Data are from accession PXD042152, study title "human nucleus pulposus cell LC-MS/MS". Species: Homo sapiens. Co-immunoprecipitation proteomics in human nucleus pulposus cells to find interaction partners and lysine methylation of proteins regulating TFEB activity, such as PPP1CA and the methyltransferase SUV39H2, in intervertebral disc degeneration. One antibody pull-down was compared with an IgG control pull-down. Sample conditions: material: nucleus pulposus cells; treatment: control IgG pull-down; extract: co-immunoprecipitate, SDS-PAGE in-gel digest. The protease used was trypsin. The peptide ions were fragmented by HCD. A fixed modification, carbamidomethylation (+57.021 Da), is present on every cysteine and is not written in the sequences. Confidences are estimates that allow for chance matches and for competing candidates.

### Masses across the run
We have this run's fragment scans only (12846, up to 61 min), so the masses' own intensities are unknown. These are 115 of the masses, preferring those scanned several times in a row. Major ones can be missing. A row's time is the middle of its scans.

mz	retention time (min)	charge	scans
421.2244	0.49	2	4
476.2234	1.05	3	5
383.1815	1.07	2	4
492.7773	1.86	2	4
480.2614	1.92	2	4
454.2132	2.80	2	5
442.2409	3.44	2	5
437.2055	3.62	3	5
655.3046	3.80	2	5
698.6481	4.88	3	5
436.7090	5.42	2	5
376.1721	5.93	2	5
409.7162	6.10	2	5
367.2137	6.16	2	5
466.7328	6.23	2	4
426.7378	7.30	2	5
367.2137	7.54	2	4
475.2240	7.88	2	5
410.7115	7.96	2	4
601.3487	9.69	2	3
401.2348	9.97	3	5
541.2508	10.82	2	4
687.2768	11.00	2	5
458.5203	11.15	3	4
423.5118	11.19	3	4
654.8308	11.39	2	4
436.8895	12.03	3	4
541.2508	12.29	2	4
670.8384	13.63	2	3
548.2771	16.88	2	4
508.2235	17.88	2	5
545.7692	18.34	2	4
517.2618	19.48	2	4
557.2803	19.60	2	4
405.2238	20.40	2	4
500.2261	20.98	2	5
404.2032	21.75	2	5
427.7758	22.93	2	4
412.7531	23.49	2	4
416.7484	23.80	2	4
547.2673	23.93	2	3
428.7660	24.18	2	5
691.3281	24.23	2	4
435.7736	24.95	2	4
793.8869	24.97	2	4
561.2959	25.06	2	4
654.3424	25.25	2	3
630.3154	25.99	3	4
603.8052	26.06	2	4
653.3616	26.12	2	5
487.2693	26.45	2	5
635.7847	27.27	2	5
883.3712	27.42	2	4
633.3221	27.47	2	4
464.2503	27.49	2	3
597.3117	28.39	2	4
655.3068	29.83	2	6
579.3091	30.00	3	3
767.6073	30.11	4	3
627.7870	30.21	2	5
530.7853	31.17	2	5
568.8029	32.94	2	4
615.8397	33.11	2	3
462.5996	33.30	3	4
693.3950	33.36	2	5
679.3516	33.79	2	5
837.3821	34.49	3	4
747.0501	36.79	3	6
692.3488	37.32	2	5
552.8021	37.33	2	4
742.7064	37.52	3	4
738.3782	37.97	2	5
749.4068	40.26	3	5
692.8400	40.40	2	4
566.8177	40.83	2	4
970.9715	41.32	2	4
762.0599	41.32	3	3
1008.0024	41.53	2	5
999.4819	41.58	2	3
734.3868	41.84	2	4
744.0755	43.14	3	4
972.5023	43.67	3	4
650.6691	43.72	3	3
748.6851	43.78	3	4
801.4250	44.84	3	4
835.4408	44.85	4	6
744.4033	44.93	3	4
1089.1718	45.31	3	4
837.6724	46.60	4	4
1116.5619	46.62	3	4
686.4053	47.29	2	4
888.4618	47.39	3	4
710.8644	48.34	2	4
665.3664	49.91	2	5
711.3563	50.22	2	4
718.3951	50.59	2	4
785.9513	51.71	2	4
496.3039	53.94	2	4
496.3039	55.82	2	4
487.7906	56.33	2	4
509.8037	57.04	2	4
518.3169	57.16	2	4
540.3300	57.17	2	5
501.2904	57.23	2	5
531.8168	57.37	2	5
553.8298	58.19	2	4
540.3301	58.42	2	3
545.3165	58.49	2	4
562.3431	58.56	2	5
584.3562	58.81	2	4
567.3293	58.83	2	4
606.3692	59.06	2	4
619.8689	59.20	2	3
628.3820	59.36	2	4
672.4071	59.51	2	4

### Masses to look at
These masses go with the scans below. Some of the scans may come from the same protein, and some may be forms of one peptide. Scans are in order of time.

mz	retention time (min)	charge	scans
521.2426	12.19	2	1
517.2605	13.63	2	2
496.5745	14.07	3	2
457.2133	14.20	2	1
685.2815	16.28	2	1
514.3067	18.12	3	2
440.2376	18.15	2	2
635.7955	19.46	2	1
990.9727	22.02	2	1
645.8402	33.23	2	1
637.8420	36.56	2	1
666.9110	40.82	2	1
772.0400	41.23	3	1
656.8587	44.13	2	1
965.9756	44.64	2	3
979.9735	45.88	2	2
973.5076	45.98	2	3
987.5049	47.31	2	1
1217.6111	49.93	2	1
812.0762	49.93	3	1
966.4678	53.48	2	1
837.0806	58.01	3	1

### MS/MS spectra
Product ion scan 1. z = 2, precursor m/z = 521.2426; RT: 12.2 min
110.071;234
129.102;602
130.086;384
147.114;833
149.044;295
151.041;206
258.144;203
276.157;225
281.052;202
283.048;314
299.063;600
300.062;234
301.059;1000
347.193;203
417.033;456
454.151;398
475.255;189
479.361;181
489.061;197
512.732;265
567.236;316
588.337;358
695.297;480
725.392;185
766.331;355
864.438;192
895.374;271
Peak assignments:
147.114 y1
276.157 y2
347.193 y3
475.255 y4
588.337 y5
725.392 y6
454.151 b3
567.236 b4
695.297 b5
766.331 b6
895.374 b7
129.102 y1-H2O
130.086 y1-NH3
258.144 y2-H2O
300.062 b2-NH3
512.732 prec-NH3(2+)
110.071 immonium H
Assignment: (fo)-CQHLQAEK [more likely than not, 75%]
Protein: Myosin-9 (MYH9, P35579), if the peptide is right

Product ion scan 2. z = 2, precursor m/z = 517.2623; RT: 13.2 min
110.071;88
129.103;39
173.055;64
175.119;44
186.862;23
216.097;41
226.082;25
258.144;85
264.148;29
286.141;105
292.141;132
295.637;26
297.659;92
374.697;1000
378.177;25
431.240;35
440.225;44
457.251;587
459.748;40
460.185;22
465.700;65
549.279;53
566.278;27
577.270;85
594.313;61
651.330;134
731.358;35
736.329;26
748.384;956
Peak assignments:
175.119 y1
457.251 y4
594.313 y5
297.659 y5(2+)
651.330 y6
748.384 y7
374.697 y7(2+)
431.240 y8(2+)
459.748 y9(2+)
173.055 b2
286.141 b3
577.270 b6
731.358 b8
440.225 y4-NH3
258.144 a3
549.279 a6
292.141 PGH internal
110.071 immonium H
Assignment: DGLPGHPGQR [almost certain, 99%]
Protein: Collagen alpha-1(V) chain (COL5A1, P20908) (or a close relative)

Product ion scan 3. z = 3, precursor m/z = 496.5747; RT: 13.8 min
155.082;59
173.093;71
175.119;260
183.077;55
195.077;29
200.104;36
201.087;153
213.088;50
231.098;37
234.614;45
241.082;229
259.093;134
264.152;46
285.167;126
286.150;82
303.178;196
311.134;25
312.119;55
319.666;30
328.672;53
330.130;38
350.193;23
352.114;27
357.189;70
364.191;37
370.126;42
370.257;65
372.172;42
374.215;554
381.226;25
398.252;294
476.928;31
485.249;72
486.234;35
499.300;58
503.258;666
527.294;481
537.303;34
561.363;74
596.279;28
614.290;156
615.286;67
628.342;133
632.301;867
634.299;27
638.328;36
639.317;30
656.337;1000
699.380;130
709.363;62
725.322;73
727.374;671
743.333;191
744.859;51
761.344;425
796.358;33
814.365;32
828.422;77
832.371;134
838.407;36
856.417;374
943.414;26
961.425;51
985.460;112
Peak assignments:
175.119 y1
303.178 y2
374.215 y3
503.258 y4
632.301 y5
761.344 y6
961.425 y8
285.167 b2
398.252 b3
527.294 b4
264.152 b4(2+)
656.337 b5
328.672 b5(2+)
727.374 b6
364.191 b6(2+)
856.417 b7
985.460 b8
286.150 y2-NH3
357.189 y3-NH3
485.249 y4-H2O
486.234 y4-NH3
614.290 y5-H2O
743.333 y6-H2O
372.172 y6-H2O(2+)
814.365 y7-H2O
943.414 y8-H2O
381.226 b3-NH3
638.328 b5-H2O
639.317 b5-NH3
319.666 b5-H2O(2+)
709.363 b6-H2O
838.407 b7-H2O
370.257 a3
499.300 a4
628.342 a5
699.380 a6
828.422 a7
173.093 EA-CO internal
183.077 EA-H2O internal
200.104 AQ internal
201.087 EA internal
231.098 EE-CO internal
241.082 EE-H2O internal
259.093 EE internal
312.119 EEA-H2O internal
330.130 EEA internal
Assignment: RQLEEAEEEAQR [almost certain, 99%]
Protein: Myosin-9 (MYH9, P35579)

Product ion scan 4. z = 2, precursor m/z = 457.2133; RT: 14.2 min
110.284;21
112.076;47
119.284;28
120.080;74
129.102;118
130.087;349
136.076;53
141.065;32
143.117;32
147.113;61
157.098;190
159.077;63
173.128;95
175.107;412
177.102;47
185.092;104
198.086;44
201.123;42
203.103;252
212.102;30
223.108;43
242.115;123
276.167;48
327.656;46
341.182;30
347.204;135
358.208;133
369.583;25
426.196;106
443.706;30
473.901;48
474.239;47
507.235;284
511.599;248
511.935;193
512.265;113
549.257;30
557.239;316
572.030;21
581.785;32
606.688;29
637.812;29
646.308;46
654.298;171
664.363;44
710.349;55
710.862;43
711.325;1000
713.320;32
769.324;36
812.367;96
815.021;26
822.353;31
Peak assignments:
276.167 y2
347.204 y3
507.235 y4
654.298 y5
327.656 y5(2+)
711.325 y6
812.367 y7
203.103 b2
185.092 b2-H2O
242.115 b3-H2O
175.107 a2
141.065 TG-H2O internal
159.077 TG internal
120.080 immonium F
Assignment: TTGFCATR [almost certain, 99%]
Protein: Collagen alpha-1(V) chain (COL5A1, P20908)

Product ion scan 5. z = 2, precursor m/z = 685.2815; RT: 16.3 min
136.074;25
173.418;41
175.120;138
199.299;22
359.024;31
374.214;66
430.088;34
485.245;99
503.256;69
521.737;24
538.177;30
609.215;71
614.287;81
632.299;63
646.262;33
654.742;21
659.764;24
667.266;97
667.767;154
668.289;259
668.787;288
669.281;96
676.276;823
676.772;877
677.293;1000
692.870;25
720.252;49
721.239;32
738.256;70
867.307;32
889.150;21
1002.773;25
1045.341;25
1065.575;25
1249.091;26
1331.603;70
Compared with scan 3, the neutral mass is about 118.15 Da lighter. Recurring here: that scan's y1, y3, y4 and y5. Shifted by that mass: that scan's b5 to 538.177 (b4 here), b6 to 609.215 (b5 here), b7 to 738.256 (b6 here), b8 to 867.307 (b7 here).
Peak assignments:
175.120 y1
374.214 y3
503.256 y4
632.299 y5
538.177 b4
609.215 b5
738.256 b6
867.307 b7
485.245 y4-H2O
614.287 y5-H2O
720.252 b6-H2O
721.239 b6-NH3
676.276 prec-H2O(2+)
676.772 prec-NH3(2+)
Assignment: QLEEAEEEAQR with a calcium ion in place of two protons (+37.947 Da) (unlocalised) [highly likely, 90%]
Protein: Myosin-9 (MYH9, P35579)

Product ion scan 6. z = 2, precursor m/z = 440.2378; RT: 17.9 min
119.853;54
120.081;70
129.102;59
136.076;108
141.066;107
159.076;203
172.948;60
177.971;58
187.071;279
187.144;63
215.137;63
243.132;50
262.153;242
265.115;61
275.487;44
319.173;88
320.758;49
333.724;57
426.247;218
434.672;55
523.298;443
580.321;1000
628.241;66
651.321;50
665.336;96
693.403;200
Peak assignments:
426.247 y4
523.298 y5
262.153 y5(2+)
580.321 y6
693.403 y7
187.071 b2
159.076 a2
215.137 EI-CO internal
243.132 EI internal
Assignment: GEIGPPGPR [almost certain, 99%]
Protein: Collagen alpha-1(V) chain (COL5A1, P20908)

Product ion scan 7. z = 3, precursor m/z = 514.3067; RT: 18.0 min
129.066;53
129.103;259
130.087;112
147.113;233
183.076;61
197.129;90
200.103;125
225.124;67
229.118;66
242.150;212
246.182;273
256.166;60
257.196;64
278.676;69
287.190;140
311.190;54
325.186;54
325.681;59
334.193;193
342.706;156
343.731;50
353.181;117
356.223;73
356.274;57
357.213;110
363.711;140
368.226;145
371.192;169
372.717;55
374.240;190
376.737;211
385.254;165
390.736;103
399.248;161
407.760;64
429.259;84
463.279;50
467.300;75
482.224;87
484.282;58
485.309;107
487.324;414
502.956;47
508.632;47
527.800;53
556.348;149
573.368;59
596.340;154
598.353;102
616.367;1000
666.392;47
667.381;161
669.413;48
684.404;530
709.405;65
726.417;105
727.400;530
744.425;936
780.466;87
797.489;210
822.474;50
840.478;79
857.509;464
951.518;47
Peak assignments:
147.113 y1
246.182 y2
374.240 y3
487.324 y4
616.367 y5
744.425 y6
372.717 y6(2+)
857.509 y7
429.259 y7(2+)
257.196 b2
129.103 b2(2+)
485.309 b4
556.348 b5
278.676 b5(2+)
684.404 b6
342.706 b6(2+)
797.489 b7
399.248 b7(2+)
463.279 b8(2+)
527.800 b9(2+)
130.087 y1-NH3
357.213 y3-NH3
598.353 y5-H2O
726.417 y6-H2O
727.400 y6-NH3
363.711 y6-H2O(2+)
840.478 y7-NH3
484.282 y8-H2O(2+)
467.300 b4-H2O
666.392 b6-H2O
667.381 b6-NH3
334.193 b6-NH3(2+)
780.466 b7-NH3
390.736 b7-NH3(2+)
508.632 prec-NH3(3+)
200.103 AQ internal
229.118 VE internal
242.150 QL internal
353.181 LQE-H2O internal
371.192 LQE internal
Assignment: KKVEAQLQELQVK [almost certain, 99%]
Protein: Myosin-9 (MYH9, P35579)

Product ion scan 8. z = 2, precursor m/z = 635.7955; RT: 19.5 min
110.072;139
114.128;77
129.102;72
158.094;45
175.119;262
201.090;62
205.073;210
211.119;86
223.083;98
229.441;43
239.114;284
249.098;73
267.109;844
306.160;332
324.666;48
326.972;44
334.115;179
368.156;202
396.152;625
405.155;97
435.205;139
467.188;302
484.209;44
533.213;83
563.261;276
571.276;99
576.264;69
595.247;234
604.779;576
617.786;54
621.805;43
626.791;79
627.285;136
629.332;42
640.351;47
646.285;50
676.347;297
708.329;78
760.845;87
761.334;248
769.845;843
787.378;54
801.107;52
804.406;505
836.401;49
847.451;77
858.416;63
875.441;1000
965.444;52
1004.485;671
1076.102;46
Peak assignments:
175.119 y1
306.160 y2
435.205 y3
563.261 y4
676.347 y5
804.406 y6
875.441 y7
1004.485 y8
571.276 y9(2+)
267.109 b2
396.152 b3
467.188 b4
595.247 b5
708.329 b6
836.401 b7
965.444 b8
158.094 y1-NH3
787.378 y6-NH3
858.416 y7-NH3
249.098 b2-H2O
239.114 a2
368.156 a3
626.791 prec-H2O(2+)
627.285 prec-NH3(2+)
110.072 immonium H
Assignment: (fo)-THEAQIQEMR [highly likely, 90%]
Protein: Myosin-9 (MYH9, P35579)

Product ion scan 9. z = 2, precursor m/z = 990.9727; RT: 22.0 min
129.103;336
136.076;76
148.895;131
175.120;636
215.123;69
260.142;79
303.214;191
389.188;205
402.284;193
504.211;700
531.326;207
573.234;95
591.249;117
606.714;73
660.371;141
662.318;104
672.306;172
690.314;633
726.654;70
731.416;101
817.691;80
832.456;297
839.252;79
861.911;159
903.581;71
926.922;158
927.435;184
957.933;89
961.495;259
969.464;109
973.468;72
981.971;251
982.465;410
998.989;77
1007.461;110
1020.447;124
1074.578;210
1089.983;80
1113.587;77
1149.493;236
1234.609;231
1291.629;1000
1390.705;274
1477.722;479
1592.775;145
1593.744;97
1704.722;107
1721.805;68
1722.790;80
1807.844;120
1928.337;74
Peak assignments:
175.120 y1
303.214 y2
402.284 y3
531.326 y4
660.371 y5
731.416 y6
832.456 y7
961.495 y8
1074.578 y9
1234.609 y10
1291.629 y11
1390.705 y12
1477.722 y13
1592.775 y14
1721.805 y15
926.922 y16(2+)
260.142 b2
389.188 b3
504.211 b4
591.249 b5
690.314 b6
1020.447 b9
1149.493 b10
573.234 b5-H2O
672.306 b6-H2O
662.318 a6
981.971 prec-H2O(2+)
982.465 prec-NH3(2+)
Assignment: KMEDSVGCLETAEEVKR [almost certain, 99%]
Protein: Myosin-9 (MYH9, P35579)

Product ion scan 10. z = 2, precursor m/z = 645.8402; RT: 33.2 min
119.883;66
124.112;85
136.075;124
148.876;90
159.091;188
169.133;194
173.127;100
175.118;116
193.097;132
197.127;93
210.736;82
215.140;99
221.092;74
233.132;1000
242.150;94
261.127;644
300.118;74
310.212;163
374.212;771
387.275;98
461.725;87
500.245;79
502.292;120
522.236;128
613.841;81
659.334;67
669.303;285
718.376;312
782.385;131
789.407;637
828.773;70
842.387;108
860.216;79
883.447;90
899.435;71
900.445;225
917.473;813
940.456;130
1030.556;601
Peak assignments:
175.118 y1
387.275 y3
502.292 y4
718.376 y6
789.407 y7
917.473 y8
1030.556 y9
261.127 b2
374.212 b3
900.445 y8-NH3
197.127 b2-CH4SO
310.212 b3-CH4SO
233.132 a2
613.841 prec-CH4SO(2+)
242.150 LQ internal
Assignment: M(ox)LLQATDDVLR [almost certain, 99%]
Protein: Pentraxin-related protein PTX3 (PTX3, P26022)

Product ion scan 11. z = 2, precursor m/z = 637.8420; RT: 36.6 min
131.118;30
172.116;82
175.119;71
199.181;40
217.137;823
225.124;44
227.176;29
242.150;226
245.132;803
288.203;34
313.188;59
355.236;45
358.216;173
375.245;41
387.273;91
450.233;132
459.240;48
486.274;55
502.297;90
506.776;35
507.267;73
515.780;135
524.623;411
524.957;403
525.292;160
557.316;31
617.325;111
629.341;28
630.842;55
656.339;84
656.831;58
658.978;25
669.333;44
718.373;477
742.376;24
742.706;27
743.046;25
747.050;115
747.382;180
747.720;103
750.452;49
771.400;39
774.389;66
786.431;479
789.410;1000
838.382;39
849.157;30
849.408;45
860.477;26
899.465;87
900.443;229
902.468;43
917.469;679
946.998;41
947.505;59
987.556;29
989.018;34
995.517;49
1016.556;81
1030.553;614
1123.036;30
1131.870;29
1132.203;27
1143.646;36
Compared with scan 10, the neutral mass is about 16.00 Da lighter. Recurring here: scan 10's y1, y3, y4, y6, y7, y8 and y9. Moved by the same mass: scan 10's b2 to 245.132, b3 to 358.216.
Peak assignments:
175.119 y1
288.203 y2
387.273 y3
502.297 y4
617.325 y5
718.373 y6
789.410 y7
917.469 y8
459.240 y8(2+)
1030.553 y9
515.780 y9(2+)
1143.646 y10
245.132 b2
358.216 b3
486.274 b4
557.316 b5
771.400 y7-H2O
899.465 y8-H2O
900.443 y8-NH3
450.233 y8-H2O(2+)
506.776 y9-H2O(2+)
507.267 y9-NH3(2+)
217.137 a2
199.181 LL-CO internal
227.176 LL internal
242.150 LQ internal
313.188 LQA internal
355.236 LLQ internal
Assignment: MLLQATDDVLR [almost certain, 99%]
Protein: Pentraxin-related protein PTX3 (PTX3, P26022)

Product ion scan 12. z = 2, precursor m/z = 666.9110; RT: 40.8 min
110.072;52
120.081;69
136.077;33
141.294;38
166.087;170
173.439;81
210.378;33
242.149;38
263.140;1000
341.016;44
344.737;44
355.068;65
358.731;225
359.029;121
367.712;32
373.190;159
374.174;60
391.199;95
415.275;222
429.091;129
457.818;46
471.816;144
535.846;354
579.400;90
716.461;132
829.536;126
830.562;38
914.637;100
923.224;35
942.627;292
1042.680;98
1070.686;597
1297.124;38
Peak assignments:
942.627 y7
471.816 y7(2+)
1070.686 y8
535.846 y8(2+)
263.140 b2
391.199 b3
373.190 b3-H2O
374.174 b3-NH3
136.077 immonium Y
Assignment: VYQVLWKRLK [less likely, 35%] / VYVQLWKRLK [less likely, 25%]
These differ by one swap of neighbours.

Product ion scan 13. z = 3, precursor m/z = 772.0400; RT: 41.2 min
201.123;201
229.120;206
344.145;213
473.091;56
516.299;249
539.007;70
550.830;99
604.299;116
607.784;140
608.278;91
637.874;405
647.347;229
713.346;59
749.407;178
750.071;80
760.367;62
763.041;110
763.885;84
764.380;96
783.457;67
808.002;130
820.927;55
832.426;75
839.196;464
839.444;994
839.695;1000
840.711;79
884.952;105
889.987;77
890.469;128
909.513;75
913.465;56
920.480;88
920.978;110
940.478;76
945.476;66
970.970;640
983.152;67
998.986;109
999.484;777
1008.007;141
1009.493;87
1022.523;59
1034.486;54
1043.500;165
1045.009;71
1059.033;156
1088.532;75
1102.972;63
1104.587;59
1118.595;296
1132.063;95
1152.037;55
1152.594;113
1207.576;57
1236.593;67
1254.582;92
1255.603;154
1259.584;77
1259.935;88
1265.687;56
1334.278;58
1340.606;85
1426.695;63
Peak assignments:
909.513 y8
1152.594 y10
1265.687 y11
763.885 y13(2+)
884.952 y15(2+)
1043.500 y18(2+)
229.120 b2
344.145 b3
1034.486 y18-H2O(2+)
201.123 a2
764.380 y13(2+)+i
Assignment: VEDMAELTCLNEAS(fo)VLHNLK [less likely, 35%]
Protein: Myosin-9 (MYH9, P35579) (or a close relative), if the peptide is right

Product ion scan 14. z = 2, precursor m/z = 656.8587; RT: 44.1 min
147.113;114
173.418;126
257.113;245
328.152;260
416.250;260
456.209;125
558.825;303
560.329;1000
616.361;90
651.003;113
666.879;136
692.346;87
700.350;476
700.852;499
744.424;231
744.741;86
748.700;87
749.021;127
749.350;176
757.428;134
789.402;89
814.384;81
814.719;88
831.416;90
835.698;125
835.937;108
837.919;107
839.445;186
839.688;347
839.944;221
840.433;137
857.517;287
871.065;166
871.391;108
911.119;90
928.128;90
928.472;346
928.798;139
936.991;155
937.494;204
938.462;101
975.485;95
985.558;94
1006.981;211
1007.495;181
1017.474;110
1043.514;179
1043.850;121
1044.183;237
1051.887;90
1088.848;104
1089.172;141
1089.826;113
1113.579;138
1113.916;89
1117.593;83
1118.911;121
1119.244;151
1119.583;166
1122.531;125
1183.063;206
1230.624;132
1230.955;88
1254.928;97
Peak assignments:
147.113 y1
616.361 y5
744.424 y6
857.517 y7
985.558 y8
257.113 b2
328.152 b3
456.209 b4
Assignment: (fo)-VEAQLQELQVK [about even, 40%]
Protein: Myosin-9 (MYH9, P35579), if the peptide is right

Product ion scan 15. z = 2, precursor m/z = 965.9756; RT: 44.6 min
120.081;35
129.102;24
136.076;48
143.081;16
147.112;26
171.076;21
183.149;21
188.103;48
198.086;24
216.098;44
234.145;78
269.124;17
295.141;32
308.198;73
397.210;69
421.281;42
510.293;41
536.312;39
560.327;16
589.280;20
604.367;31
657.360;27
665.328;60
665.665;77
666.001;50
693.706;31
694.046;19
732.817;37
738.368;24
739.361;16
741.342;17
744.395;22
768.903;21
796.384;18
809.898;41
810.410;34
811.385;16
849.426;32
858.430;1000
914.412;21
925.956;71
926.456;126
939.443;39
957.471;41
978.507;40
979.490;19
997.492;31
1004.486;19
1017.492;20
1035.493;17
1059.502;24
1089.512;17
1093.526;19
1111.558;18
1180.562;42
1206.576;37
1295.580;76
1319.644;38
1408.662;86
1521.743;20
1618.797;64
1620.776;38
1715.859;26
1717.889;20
Peak assignments:
147.112 y1
234.145 y2
397.210 y3
510.293 y4
657.360 y5
978.507 y8
1093.526 y9
1180.562 y10
1295.580 y11
1408.662 y12
1521.743 y13
1618.797 y14
809.898 y14(2+)
1715.859 y15
858.430 y15(2+)
216.098 b2
129.102 y1-H2O
849.426 y15-H2O(2+)
198.086 b2-H2O
295.141 b3-H2O
188.103 a2
957.471 prec-NH3(2+)
308.198 PPI internal
421.281 PPIL internal
536.312 PPILD internal
120.081 immonium F
136.076 immonium Y
Assignment: NTPPILDSDGTYFLYSK [almost certain, 99%]

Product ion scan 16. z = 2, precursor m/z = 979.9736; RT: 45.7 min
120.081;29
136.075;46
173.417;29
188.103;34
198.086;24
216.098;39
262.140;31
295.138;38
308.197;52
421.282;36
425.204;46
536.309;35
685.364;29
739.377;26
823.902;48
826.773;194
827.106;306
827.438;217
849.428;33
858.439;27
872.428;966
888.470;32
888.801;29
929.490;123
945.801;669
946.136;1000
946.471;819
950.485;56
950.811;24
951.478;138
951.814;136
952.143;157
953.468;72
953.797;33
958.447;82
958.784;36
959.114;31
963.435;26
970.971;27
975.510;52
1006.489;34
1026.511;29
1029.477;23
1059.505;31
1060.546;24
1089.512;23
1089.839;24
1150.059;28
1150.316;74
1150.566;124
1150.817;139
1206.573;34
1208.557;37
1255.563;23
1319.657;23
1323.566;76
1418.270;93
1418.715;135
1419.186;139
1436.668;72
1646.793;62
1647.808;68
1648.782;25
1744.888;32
Compared with scan 15, this peptide measures about 28.00 Da heavier. The peaks in common include that scan's b2. Shifted by that mass: scan 15's y2 to 262.140, y3 to 425.204, y5 to 685.364, y8 to 1006.489, y10 to 1208.557.
Peak assignments:
262.140 y2
425.204 y3
685.364 y5
1006.489 y8
1208.557 y10
1323.566 y11
1436.668 y12
1646.793 y14
823.902 y14(2+)
872.428 y15(2+)
216.098 b2
953.468 b9
198.086 b2-H2O
295.138 b3-H2O
188.103 a2
970.971 prec-H2O(2+)
308.197 PPI internal
421.282 PPIL internal
536.309 PPILD internal
120.081 immonium F
136.075 immonium Y
1647.808 y14+i
Assignment: NTPPILDSDGTYFLYS(fo)K [more likely than not, 80%] / NTPPILDSDGTYFLYSK(fo) [less likely, 5%]
These differ only in where the modification sits.

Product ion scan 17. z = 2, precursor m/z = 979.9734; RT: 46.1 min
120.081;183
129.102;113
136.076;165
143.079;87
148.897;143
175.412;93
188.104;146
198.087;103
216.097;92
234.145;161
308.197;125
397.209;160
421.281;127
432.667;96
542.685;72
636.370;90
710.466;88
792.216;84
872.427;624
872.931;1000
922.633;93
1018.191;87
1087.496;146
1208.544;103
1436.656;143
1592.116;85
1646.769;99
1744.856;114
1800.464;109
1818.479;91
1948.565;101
Peak assignments:
234.145 y2
397.209 y3
1208.544 y10
1436.656 y12
1646.769 y14
872.427 y15(2+)
216.097 b2
636.370 b6
129.102 y1-H2O
198.087 b2-H2O
188.104 a2
308.197 PPI internal
421.281 PPIL internal
120.081 immonium F
136.076 immonium Y
872.931 y15(2+)+i
Assignment: NTPPILDS(fo)DGTYFLYSK [less likely, 30%] / NTPPILDSDGT(fo)YFLYSK [less likely, 5%]
These differ only in where the modification sits.

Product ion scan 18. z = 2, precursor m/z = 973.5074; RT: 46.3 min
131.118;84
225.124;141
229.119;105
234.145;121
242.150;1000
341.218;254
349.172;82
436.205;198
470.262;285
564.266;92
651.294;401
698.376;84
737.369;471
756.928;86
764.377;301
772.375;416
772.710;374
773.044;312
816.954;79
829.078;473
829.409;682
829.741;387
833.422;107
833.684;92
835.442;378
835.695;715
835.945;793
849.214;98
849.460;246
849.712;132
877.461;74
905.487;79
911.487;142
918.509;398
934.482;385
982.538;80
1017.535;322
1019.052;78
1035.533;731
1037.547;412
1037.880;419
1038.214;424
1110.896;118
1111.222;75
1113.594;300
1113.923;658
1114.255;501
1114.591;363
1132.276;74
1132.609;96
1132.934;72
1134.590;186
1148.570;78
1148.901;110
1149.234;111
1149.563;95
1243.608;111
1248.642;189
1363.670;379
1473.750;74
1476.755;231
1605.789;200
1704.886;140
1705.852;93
Peak assignments:
234.145 y2
349.172 y3
436.205 y4
564.266 y5
651.294 y6
764.377 y7
877.461 y8
934.482 y9
1035.533 y10
1134.590 y11
1248.642 y12
1363.670 y13
1476.755 y14
1605.789 y15
242.150 b2
341.218 b3
470.262 b4
698.376 b6
911.487 b8
225.124 b2-NH3
Assignment: LQVELDNVTGLLSQSDSK [almost certain, 99%]
Protein: Myosin-9 (MYH9, P35579)

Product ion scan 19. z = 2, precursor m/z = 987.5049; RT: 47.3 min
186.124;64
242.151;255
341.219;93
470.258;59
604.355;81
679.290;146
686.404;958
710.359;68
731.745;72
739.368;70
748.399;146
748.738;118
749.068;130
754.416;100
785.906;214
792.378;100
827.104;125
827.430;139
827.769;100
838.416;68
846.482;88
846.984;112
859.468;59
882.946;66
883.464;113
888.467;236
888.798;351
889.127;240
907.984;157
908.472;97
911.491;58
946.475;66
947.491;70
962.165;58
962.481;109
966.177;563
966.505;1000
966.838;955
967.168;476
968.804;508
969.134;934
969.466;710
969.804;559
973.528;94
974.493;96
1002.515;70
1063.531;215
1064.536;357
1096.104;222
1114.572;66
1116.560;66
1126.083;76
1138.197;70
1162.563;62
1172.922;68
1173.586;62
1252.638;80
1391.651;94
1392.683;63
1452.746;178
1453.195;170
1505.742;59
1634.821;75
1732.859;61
Peak assignments:
679.290 y6
792.378 y7
962.481 y9
1063.531 y10
1391.651 y13
1732.859 y16
242.151 b2
341.219 b3
470.258 b4
911.491 b8
Assignment: LQVELDNVTGLLSQSDSK(fo) [less likely, 10%] / LQVELDNVTGLLS(fo)QSDSK [less likely, 10%] / LQVELDNVTGLLSQS(fo)DSK [less likely, 10%] / LQVELDNVTGLLSQSDS(fo)K [less likely, 10%]
These differ only in where the modification sits.
Protein: Myosin-9 (MYH9, P35579), if the peptide is right

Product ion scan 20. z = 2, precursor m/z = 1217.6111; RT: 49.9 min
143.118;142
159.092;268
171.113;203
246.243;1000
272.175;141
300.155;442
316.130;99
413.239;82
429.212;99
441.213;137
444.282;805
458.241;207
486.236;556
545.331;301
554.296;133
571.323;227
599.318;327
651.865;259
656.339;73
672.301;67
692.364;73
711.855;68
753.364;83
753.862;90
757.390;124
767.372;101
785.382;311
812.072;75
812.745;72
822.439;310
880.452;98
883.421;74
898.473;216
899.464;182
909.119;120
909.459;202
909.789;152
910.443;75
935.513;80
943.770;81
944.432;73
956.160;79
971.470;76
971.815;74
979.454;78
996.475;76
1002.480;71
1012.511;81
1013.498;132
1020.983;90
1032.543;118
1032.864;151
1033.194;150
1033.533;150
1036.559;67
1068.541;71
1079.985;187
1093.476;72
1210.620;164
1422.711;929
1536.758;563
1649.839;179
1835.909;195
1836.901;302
Peak assignments:
444.282 y4
545.331 y5
822.439 y7
935.513 y8
1036.559 y9
1210.620 y11
1422.711 y13
711.855 y13(2+)
1536.758 y14
1649.839 y15
1835.909 y17
171.113 b2
300.155 b3
486.236 b4
599.318 b5
656.339 b6
785.382 b7
898.473 b8
1012.511 b9
909.459 y17-H2O(2+)
767.372 b7-H2O
880.452 b8-H2O
143.118 a2
458.241 a4
571.323 a5
757.390 a7
316.130 EW internal
413.239 IGEI internal
429.212 LEW internal
159.092 immonium W
1836.901 y17+i
Assignment: GLEWIGEINPDSSTINYTPSLK [almost certain, 99%]

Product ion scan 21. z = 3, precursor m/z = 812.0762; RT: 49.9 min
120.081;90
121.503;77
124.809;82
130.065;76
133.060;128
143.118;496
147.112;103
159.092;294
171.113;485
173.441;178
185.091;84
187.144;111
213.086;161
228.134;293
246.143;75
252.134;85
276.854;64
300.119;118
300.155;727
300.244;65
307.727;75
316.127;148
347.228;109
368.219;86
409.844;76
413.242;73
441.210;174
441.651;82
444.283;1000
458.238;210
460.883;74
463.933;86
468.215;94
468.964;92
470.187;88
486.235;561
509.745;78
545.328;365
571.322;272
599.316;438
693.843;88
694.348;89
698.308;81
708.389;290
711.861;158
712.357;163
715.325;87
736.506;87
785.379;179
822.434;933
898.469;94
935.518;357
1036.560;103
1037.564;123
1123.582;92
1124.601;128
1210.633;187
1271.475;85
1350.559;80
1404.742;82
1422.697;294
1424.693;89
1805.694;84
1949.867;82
The same neutral mass as scan 20, at another charge and at about the same time. Shared peaks include that scan's y4, y5, y7, y8, y9, y11, y13 and y13(2+).
Peak assignments:
147.112 y1
347.228 y3
444.283 y4
545.328 y5
708.389 y6
822.434 y7
935.518 y8
1036.560 y9
1123.582 y10
1210.633 y11
1422.697 y13
711.861 y13(2+)
712.357 y19(3+)
171.113 b2
300.155 b3
486.235 b4
599.316 b5
785.379 b7
898.469 b8
143.118 a2
458.238 a4
571.322 a5
185.091 PS internal
213.086 PD internal
228.134 IN internal
300.119 PDS internal
316.127 EW internal
413.242 IGEI internal
159.092 immonium W
1037.564 y9+i
Assignment: GLEWIGEINPDSSTINYTPSLK [almost certain, 99%]

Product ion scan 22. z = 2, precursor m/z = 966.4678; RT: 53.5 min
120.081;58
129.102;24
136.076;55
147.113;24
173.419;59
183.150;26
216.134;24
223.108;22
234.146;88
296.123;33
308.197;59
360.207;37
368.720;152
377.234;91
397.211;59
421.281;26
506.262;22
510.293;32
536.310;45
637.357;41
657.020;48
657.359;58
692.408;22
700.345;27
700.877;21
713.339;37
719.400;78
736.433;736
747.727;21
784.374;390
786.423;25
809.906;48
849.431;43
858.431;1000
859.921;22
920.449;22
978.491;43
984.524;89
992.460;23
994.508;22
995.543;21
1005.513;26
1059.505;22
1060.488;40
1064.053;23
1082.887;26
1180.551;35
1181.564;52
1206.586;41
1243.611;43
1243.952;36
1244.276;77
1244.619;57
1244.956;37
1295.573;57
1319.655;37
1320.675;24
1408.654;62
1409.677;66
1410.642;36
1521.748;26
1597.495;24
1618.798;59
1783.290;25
Relative to scan 15, the neutral mass is about 0.98 Da heavier. Recurring here: that scan's y8, y10, y11, y12, y13, y14, y14(2+) and y15(2+).
Peak assignments:
147.113 y1
234.146 y2
397.211 y3
510.293 y4
657.359 y5
978.491 y8
1180.551 y10
1295.573 y11
1408.654 y12
1521.748 y13
1618.798 y14
809.906 y14(2+)
858.431 y15(2+)
637.357 b6
129.102 y1-H2O
216.134 y2-H2O
849.431 y15-H2O(2+)
296.123 b3-H2O
506.262 b5-H2O
308.197 PPI internal
421.281 PPIL internal
536.310 PPILD internal
120.081 immonium F
136.076 immonium Y
Assignment: N(deam)TPPILDSDGTYFLYSK [almost certain, 98%]

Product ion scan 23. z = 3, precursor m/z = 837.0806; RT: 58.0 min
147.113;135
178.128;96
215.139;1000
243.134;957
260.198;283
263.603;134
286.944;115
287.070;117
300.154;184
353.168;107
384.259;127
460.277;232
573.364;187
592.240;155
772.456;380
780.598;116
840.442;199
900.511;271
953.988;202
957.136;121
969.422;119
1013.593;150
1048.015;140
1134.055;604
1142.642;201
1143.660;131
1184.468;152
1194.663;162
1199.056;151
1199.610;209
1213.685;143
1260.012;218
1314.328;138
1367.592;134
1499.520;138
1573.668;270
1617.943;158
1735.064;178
Peak assignments:
147.113 y1
260.198 y2
460.277 y4
573.364 y5
772.456 y7
900.511 y8
1013.593 y9
1142.642 y10
1213.685 y11
953.988 y17(2+)
1048.015 y19(2+)
1134.055 y21(2+)
243.134 b2
300.154 b3
1367.592 b13
215.139 a2
Assignment: LEGDSTDLSDQIAELQAQIAELK, carrying a sodium ion in place of a proton (+21.982 Da) at an undetermined site [highly likely, 90%]
Protein: Myosin-9 (MYH9, P35579)

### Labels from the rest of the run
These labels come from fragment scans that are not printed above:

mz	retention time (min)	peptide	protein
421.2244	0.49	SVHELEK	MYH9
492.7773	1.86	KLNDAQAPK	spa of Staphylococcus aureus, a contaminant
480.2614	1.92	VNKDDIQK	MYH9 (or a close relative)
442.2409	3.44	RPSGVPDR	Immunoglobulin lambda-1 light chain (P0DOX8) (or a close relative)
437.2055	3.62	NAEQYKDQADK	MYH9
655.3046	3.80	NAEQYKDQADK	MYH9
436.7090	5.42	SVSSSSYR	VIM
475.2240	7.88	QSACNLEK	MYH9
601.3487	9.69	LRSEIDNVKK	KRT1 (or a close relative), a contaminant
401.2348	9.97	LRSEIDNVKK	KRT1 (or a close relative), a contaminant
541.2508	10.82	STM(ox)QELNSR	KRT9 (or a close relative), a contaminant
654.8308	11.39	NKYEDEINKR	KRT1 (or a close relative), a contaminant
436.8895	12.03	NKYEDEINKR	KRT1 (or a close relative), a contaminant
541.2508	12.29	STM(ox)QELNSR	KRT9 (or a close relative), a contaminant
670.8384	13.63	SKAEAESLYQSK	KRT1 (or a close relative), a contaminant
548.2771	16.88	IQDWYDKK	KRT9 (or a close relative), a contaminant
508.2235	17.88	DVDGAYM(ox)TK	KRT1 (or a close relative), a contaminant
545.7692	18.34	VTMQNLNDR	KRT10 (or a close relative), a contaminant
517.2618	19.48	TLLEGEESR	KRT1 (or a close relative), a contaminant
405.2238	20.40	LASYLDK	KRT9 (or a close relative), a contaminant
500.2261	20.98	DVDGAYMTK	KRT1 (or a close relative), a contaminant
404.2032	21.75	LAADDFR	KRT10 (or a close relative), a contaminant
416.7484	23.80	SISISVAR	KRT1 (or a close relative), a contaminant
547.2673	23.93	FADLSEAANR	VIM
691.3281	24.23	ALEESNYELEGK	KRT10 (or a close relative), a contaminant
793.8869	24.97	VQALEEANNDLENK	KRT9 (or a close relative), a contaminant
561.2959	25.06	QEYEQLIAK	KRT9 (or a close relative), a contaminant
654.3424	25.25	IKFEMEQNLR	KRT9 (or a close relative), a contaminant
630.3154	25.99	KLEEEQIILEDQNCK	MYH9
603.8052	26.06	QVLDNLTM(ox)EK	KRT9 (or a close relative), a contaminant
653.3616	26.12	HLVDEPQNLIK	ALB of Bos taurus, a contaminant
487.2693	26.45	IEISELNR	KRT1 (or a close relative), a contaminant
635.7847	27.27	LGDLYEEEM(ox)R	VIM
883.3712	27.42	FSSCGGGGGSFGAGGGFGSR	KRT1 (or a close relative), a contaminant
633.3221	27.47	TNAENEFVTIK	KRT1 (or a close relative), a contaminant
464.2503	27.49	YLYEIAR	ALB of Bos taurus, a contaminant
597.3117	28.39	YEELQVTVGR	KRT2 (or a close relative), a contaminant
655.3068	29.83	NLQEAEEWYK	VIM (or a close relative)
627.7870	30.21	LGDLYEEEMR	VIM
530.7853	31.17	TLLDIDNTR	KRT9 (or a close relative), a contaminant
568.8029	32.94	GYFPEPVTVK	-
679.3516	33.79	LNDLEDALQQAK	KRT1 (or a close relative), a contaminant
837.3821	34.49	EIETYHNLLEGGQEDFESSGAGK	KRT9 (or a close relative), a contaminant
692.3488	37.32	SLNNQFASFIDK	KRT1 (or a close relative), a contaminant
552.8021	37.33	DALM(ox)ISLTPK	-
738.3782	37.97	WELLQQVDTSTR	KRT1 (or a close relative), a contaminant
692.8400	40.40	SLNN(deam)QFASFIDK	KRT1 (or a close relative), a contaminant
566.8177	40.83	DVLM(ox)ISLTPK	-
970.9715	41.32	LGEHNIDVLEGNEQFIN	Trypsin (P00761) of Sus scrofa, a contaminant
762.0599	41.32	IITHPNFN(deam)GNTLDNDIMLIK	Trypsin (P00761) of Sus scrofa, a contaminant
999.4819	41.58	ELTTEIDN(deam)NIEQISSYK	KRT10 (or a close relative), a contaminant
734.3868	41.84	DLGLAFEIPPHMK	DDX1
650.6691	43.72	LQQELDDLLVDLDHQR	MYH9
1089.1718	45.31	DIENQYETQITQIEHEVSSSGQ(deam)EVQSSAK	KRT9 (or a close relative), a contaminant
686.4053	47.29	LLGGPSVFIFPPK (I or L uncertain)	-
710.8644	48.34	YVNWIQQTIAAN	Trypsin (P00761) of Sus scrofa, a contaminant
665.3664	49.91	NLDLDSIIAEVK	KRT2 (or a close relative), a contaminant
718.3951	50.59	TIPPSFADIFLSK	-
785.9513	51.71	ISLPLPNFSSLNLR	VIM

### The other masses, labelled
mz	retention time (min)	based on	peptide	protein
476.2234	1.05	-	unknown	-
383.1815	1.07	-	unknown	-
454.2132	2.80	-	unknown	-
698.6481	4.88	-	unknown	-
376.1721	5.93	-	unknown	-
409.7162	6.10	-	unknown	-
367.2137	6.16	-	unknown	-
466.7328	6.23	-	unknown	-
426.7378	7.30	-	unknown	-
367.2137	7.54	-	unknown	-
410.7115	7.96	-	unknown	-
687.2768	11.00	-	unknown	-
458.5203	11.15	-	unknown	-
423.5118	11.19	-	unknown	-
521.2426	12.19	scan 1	(fo)-CQHLQAEK (uncertain)	MYH9, if the peptide is right
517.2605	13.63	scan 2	DGLPGHPGQR	COL5A1 (or a close relative)
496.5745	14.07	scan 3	RQLEEAEEEAQR	MYH9
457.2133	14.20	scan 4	TTGFCATR	COL5A1
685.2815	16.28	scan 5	QLEEAEEEAQR, carrying a calcium ion in place of two protons (+37.947 Da) at an undetermined site	MYH9
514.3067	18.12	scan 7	KKVEAQLQELQVK	MYH9
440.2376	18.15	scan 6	GEIGPPGPR	COL5A1
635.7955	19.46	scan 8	(fo)-THEAQIQEMR	MYH9
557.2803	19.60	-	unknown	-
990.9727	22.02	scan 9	KMEDSVGCLETAEEVKR	MYH9
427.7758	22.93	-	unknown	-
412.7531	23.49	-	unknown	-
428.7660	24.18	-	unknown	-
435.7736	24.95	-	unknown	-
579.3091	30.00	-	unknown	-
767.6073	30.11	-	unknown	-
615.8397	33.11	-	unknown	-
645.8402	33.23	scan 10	M(ox)LLQATDDVLR	PTX3
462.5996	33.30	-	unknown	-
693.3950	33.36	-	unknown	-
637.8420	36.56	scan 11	MLLQATDDVLR	PTX3
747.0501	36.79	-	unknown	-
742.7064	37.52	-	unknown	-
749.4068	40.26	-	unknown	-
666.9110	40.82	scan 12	VYQVLWKRLK (only a guess)	-
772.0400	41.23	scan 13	VEDMAELTCLNEAS(fo)VLHNLK (only a guess)	MYH9 (or a close relative), if the peptide is right
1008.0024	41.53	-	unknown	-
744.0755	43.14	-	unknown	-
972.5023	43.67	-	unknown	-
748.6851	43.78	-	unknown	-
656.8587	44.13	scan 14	(fo)-VEAQLQELQVK (only a guess)	MYH9, if the peptide is right
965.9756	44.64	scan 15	NTPPILDSDGTYFLYSK	-
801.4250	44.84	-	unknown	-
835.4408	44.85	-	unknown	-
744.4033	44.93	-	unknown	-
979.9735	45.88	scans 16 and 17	NTPPILDSDGTYFLYS(fo)K (site uncertain)	-
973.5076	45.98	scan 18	LQVELDNVTGLLSQSDSK	MYH9
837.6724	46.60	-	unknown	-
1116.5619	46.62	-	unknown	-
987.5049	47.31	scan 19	LQVELDNVTGLLSQSDSK(fo) (only a guess)	MYH9, if the peptide is right
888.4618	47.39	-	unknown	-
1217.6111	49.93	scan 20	GLEWIGEINPDSSTINYTPSLK	-
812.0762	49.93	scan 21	GLEWIGEINPDSSTINYTPSLK	-
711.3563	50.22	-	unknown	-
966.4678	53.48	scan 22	N(deam)TPPILDSDGTYFLYSK	-
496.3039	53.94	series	probably a PEG-type polymer or detergent, in a series with steps of C2H4O	-
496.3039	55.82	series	probably a PEG-type polymer or detergent, in a series with steps of C2H4O	-
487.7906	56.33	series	probably a PEG-type polymer or detergent, in a series with steps of C2H4O	-
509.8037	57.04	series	probably a PEG-type polymer or detergent, in a series with steps of C2H4O	-
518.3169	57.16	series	probably a PEG-type polymer or detergent, in a series with steps of C2H4O	-
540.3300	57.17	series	probably a PEG-type polymer or detergent, in a series with steps of C2H4O	-
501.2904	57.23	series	probably a PEG-type polymer or detergent, in a series with steps of C2H4O	-
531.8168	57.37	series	probably a PEG-type polymer or detergent, in a series with steps of C2H4O	-
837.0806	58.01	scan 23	LEGDSTDLSDQIAELQAQIAELK and a sodium ion in place of a proton (+21.982 Da), position not fixed by the fragments	MYH9
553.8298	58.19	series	probably a PEG-type polymer or detergent, in a series with steps of C2H4O	-
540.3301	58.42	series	probably a PEG-type polymer or detergent, in a series with steps of C2H4O	-
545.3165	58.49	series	probably a PEG-type polymer or detergent, in a series with steps of C2H4O	-
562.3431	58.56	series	probably a PEG-type polymer or detergent, in a series with steps of C2H4O	-
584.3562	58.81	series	probably a PEG-type polymer or detergent, in a series with steps of C2H4O	-
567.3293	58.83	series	probably a PEG-type polymer or detergent, in a series with steps of C2H4O	-
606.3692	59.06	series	probably a PEG-type polymer or detergent, in a series with steps of C2H4O	-
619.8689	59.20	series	probably a PEG-type polymer or detergent, in a series with steps of C2H4O	-
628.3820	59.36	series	probably a PEG-type polymer or detergent, in a series with steps of C2H4O	-
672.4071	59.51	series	probably a PEG-type polymer or detergent, in a series with steps of C2H4O	-

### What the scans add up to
- Scans 2, 4 and 6: 3 peptides of Collagen alpha-1(V) chain (COL5A1, P20908). These scans cover residues 58-65, 829-837 and 972-981 of its 1838 residues. 1 of the peptides could also come from a close relative.
- Scans 3, 5, 7, 8, 9, 18 and 23: 7 peptides of Myosin-9 (MYH9, P35579). These scans cover residues 1053-1075, 1182-1191, 1248-1260, 1278-1295, 1372-1388 and 1877-1888 of its 1960 residues. Scans 1, 13, 14 and 19 may belong here too.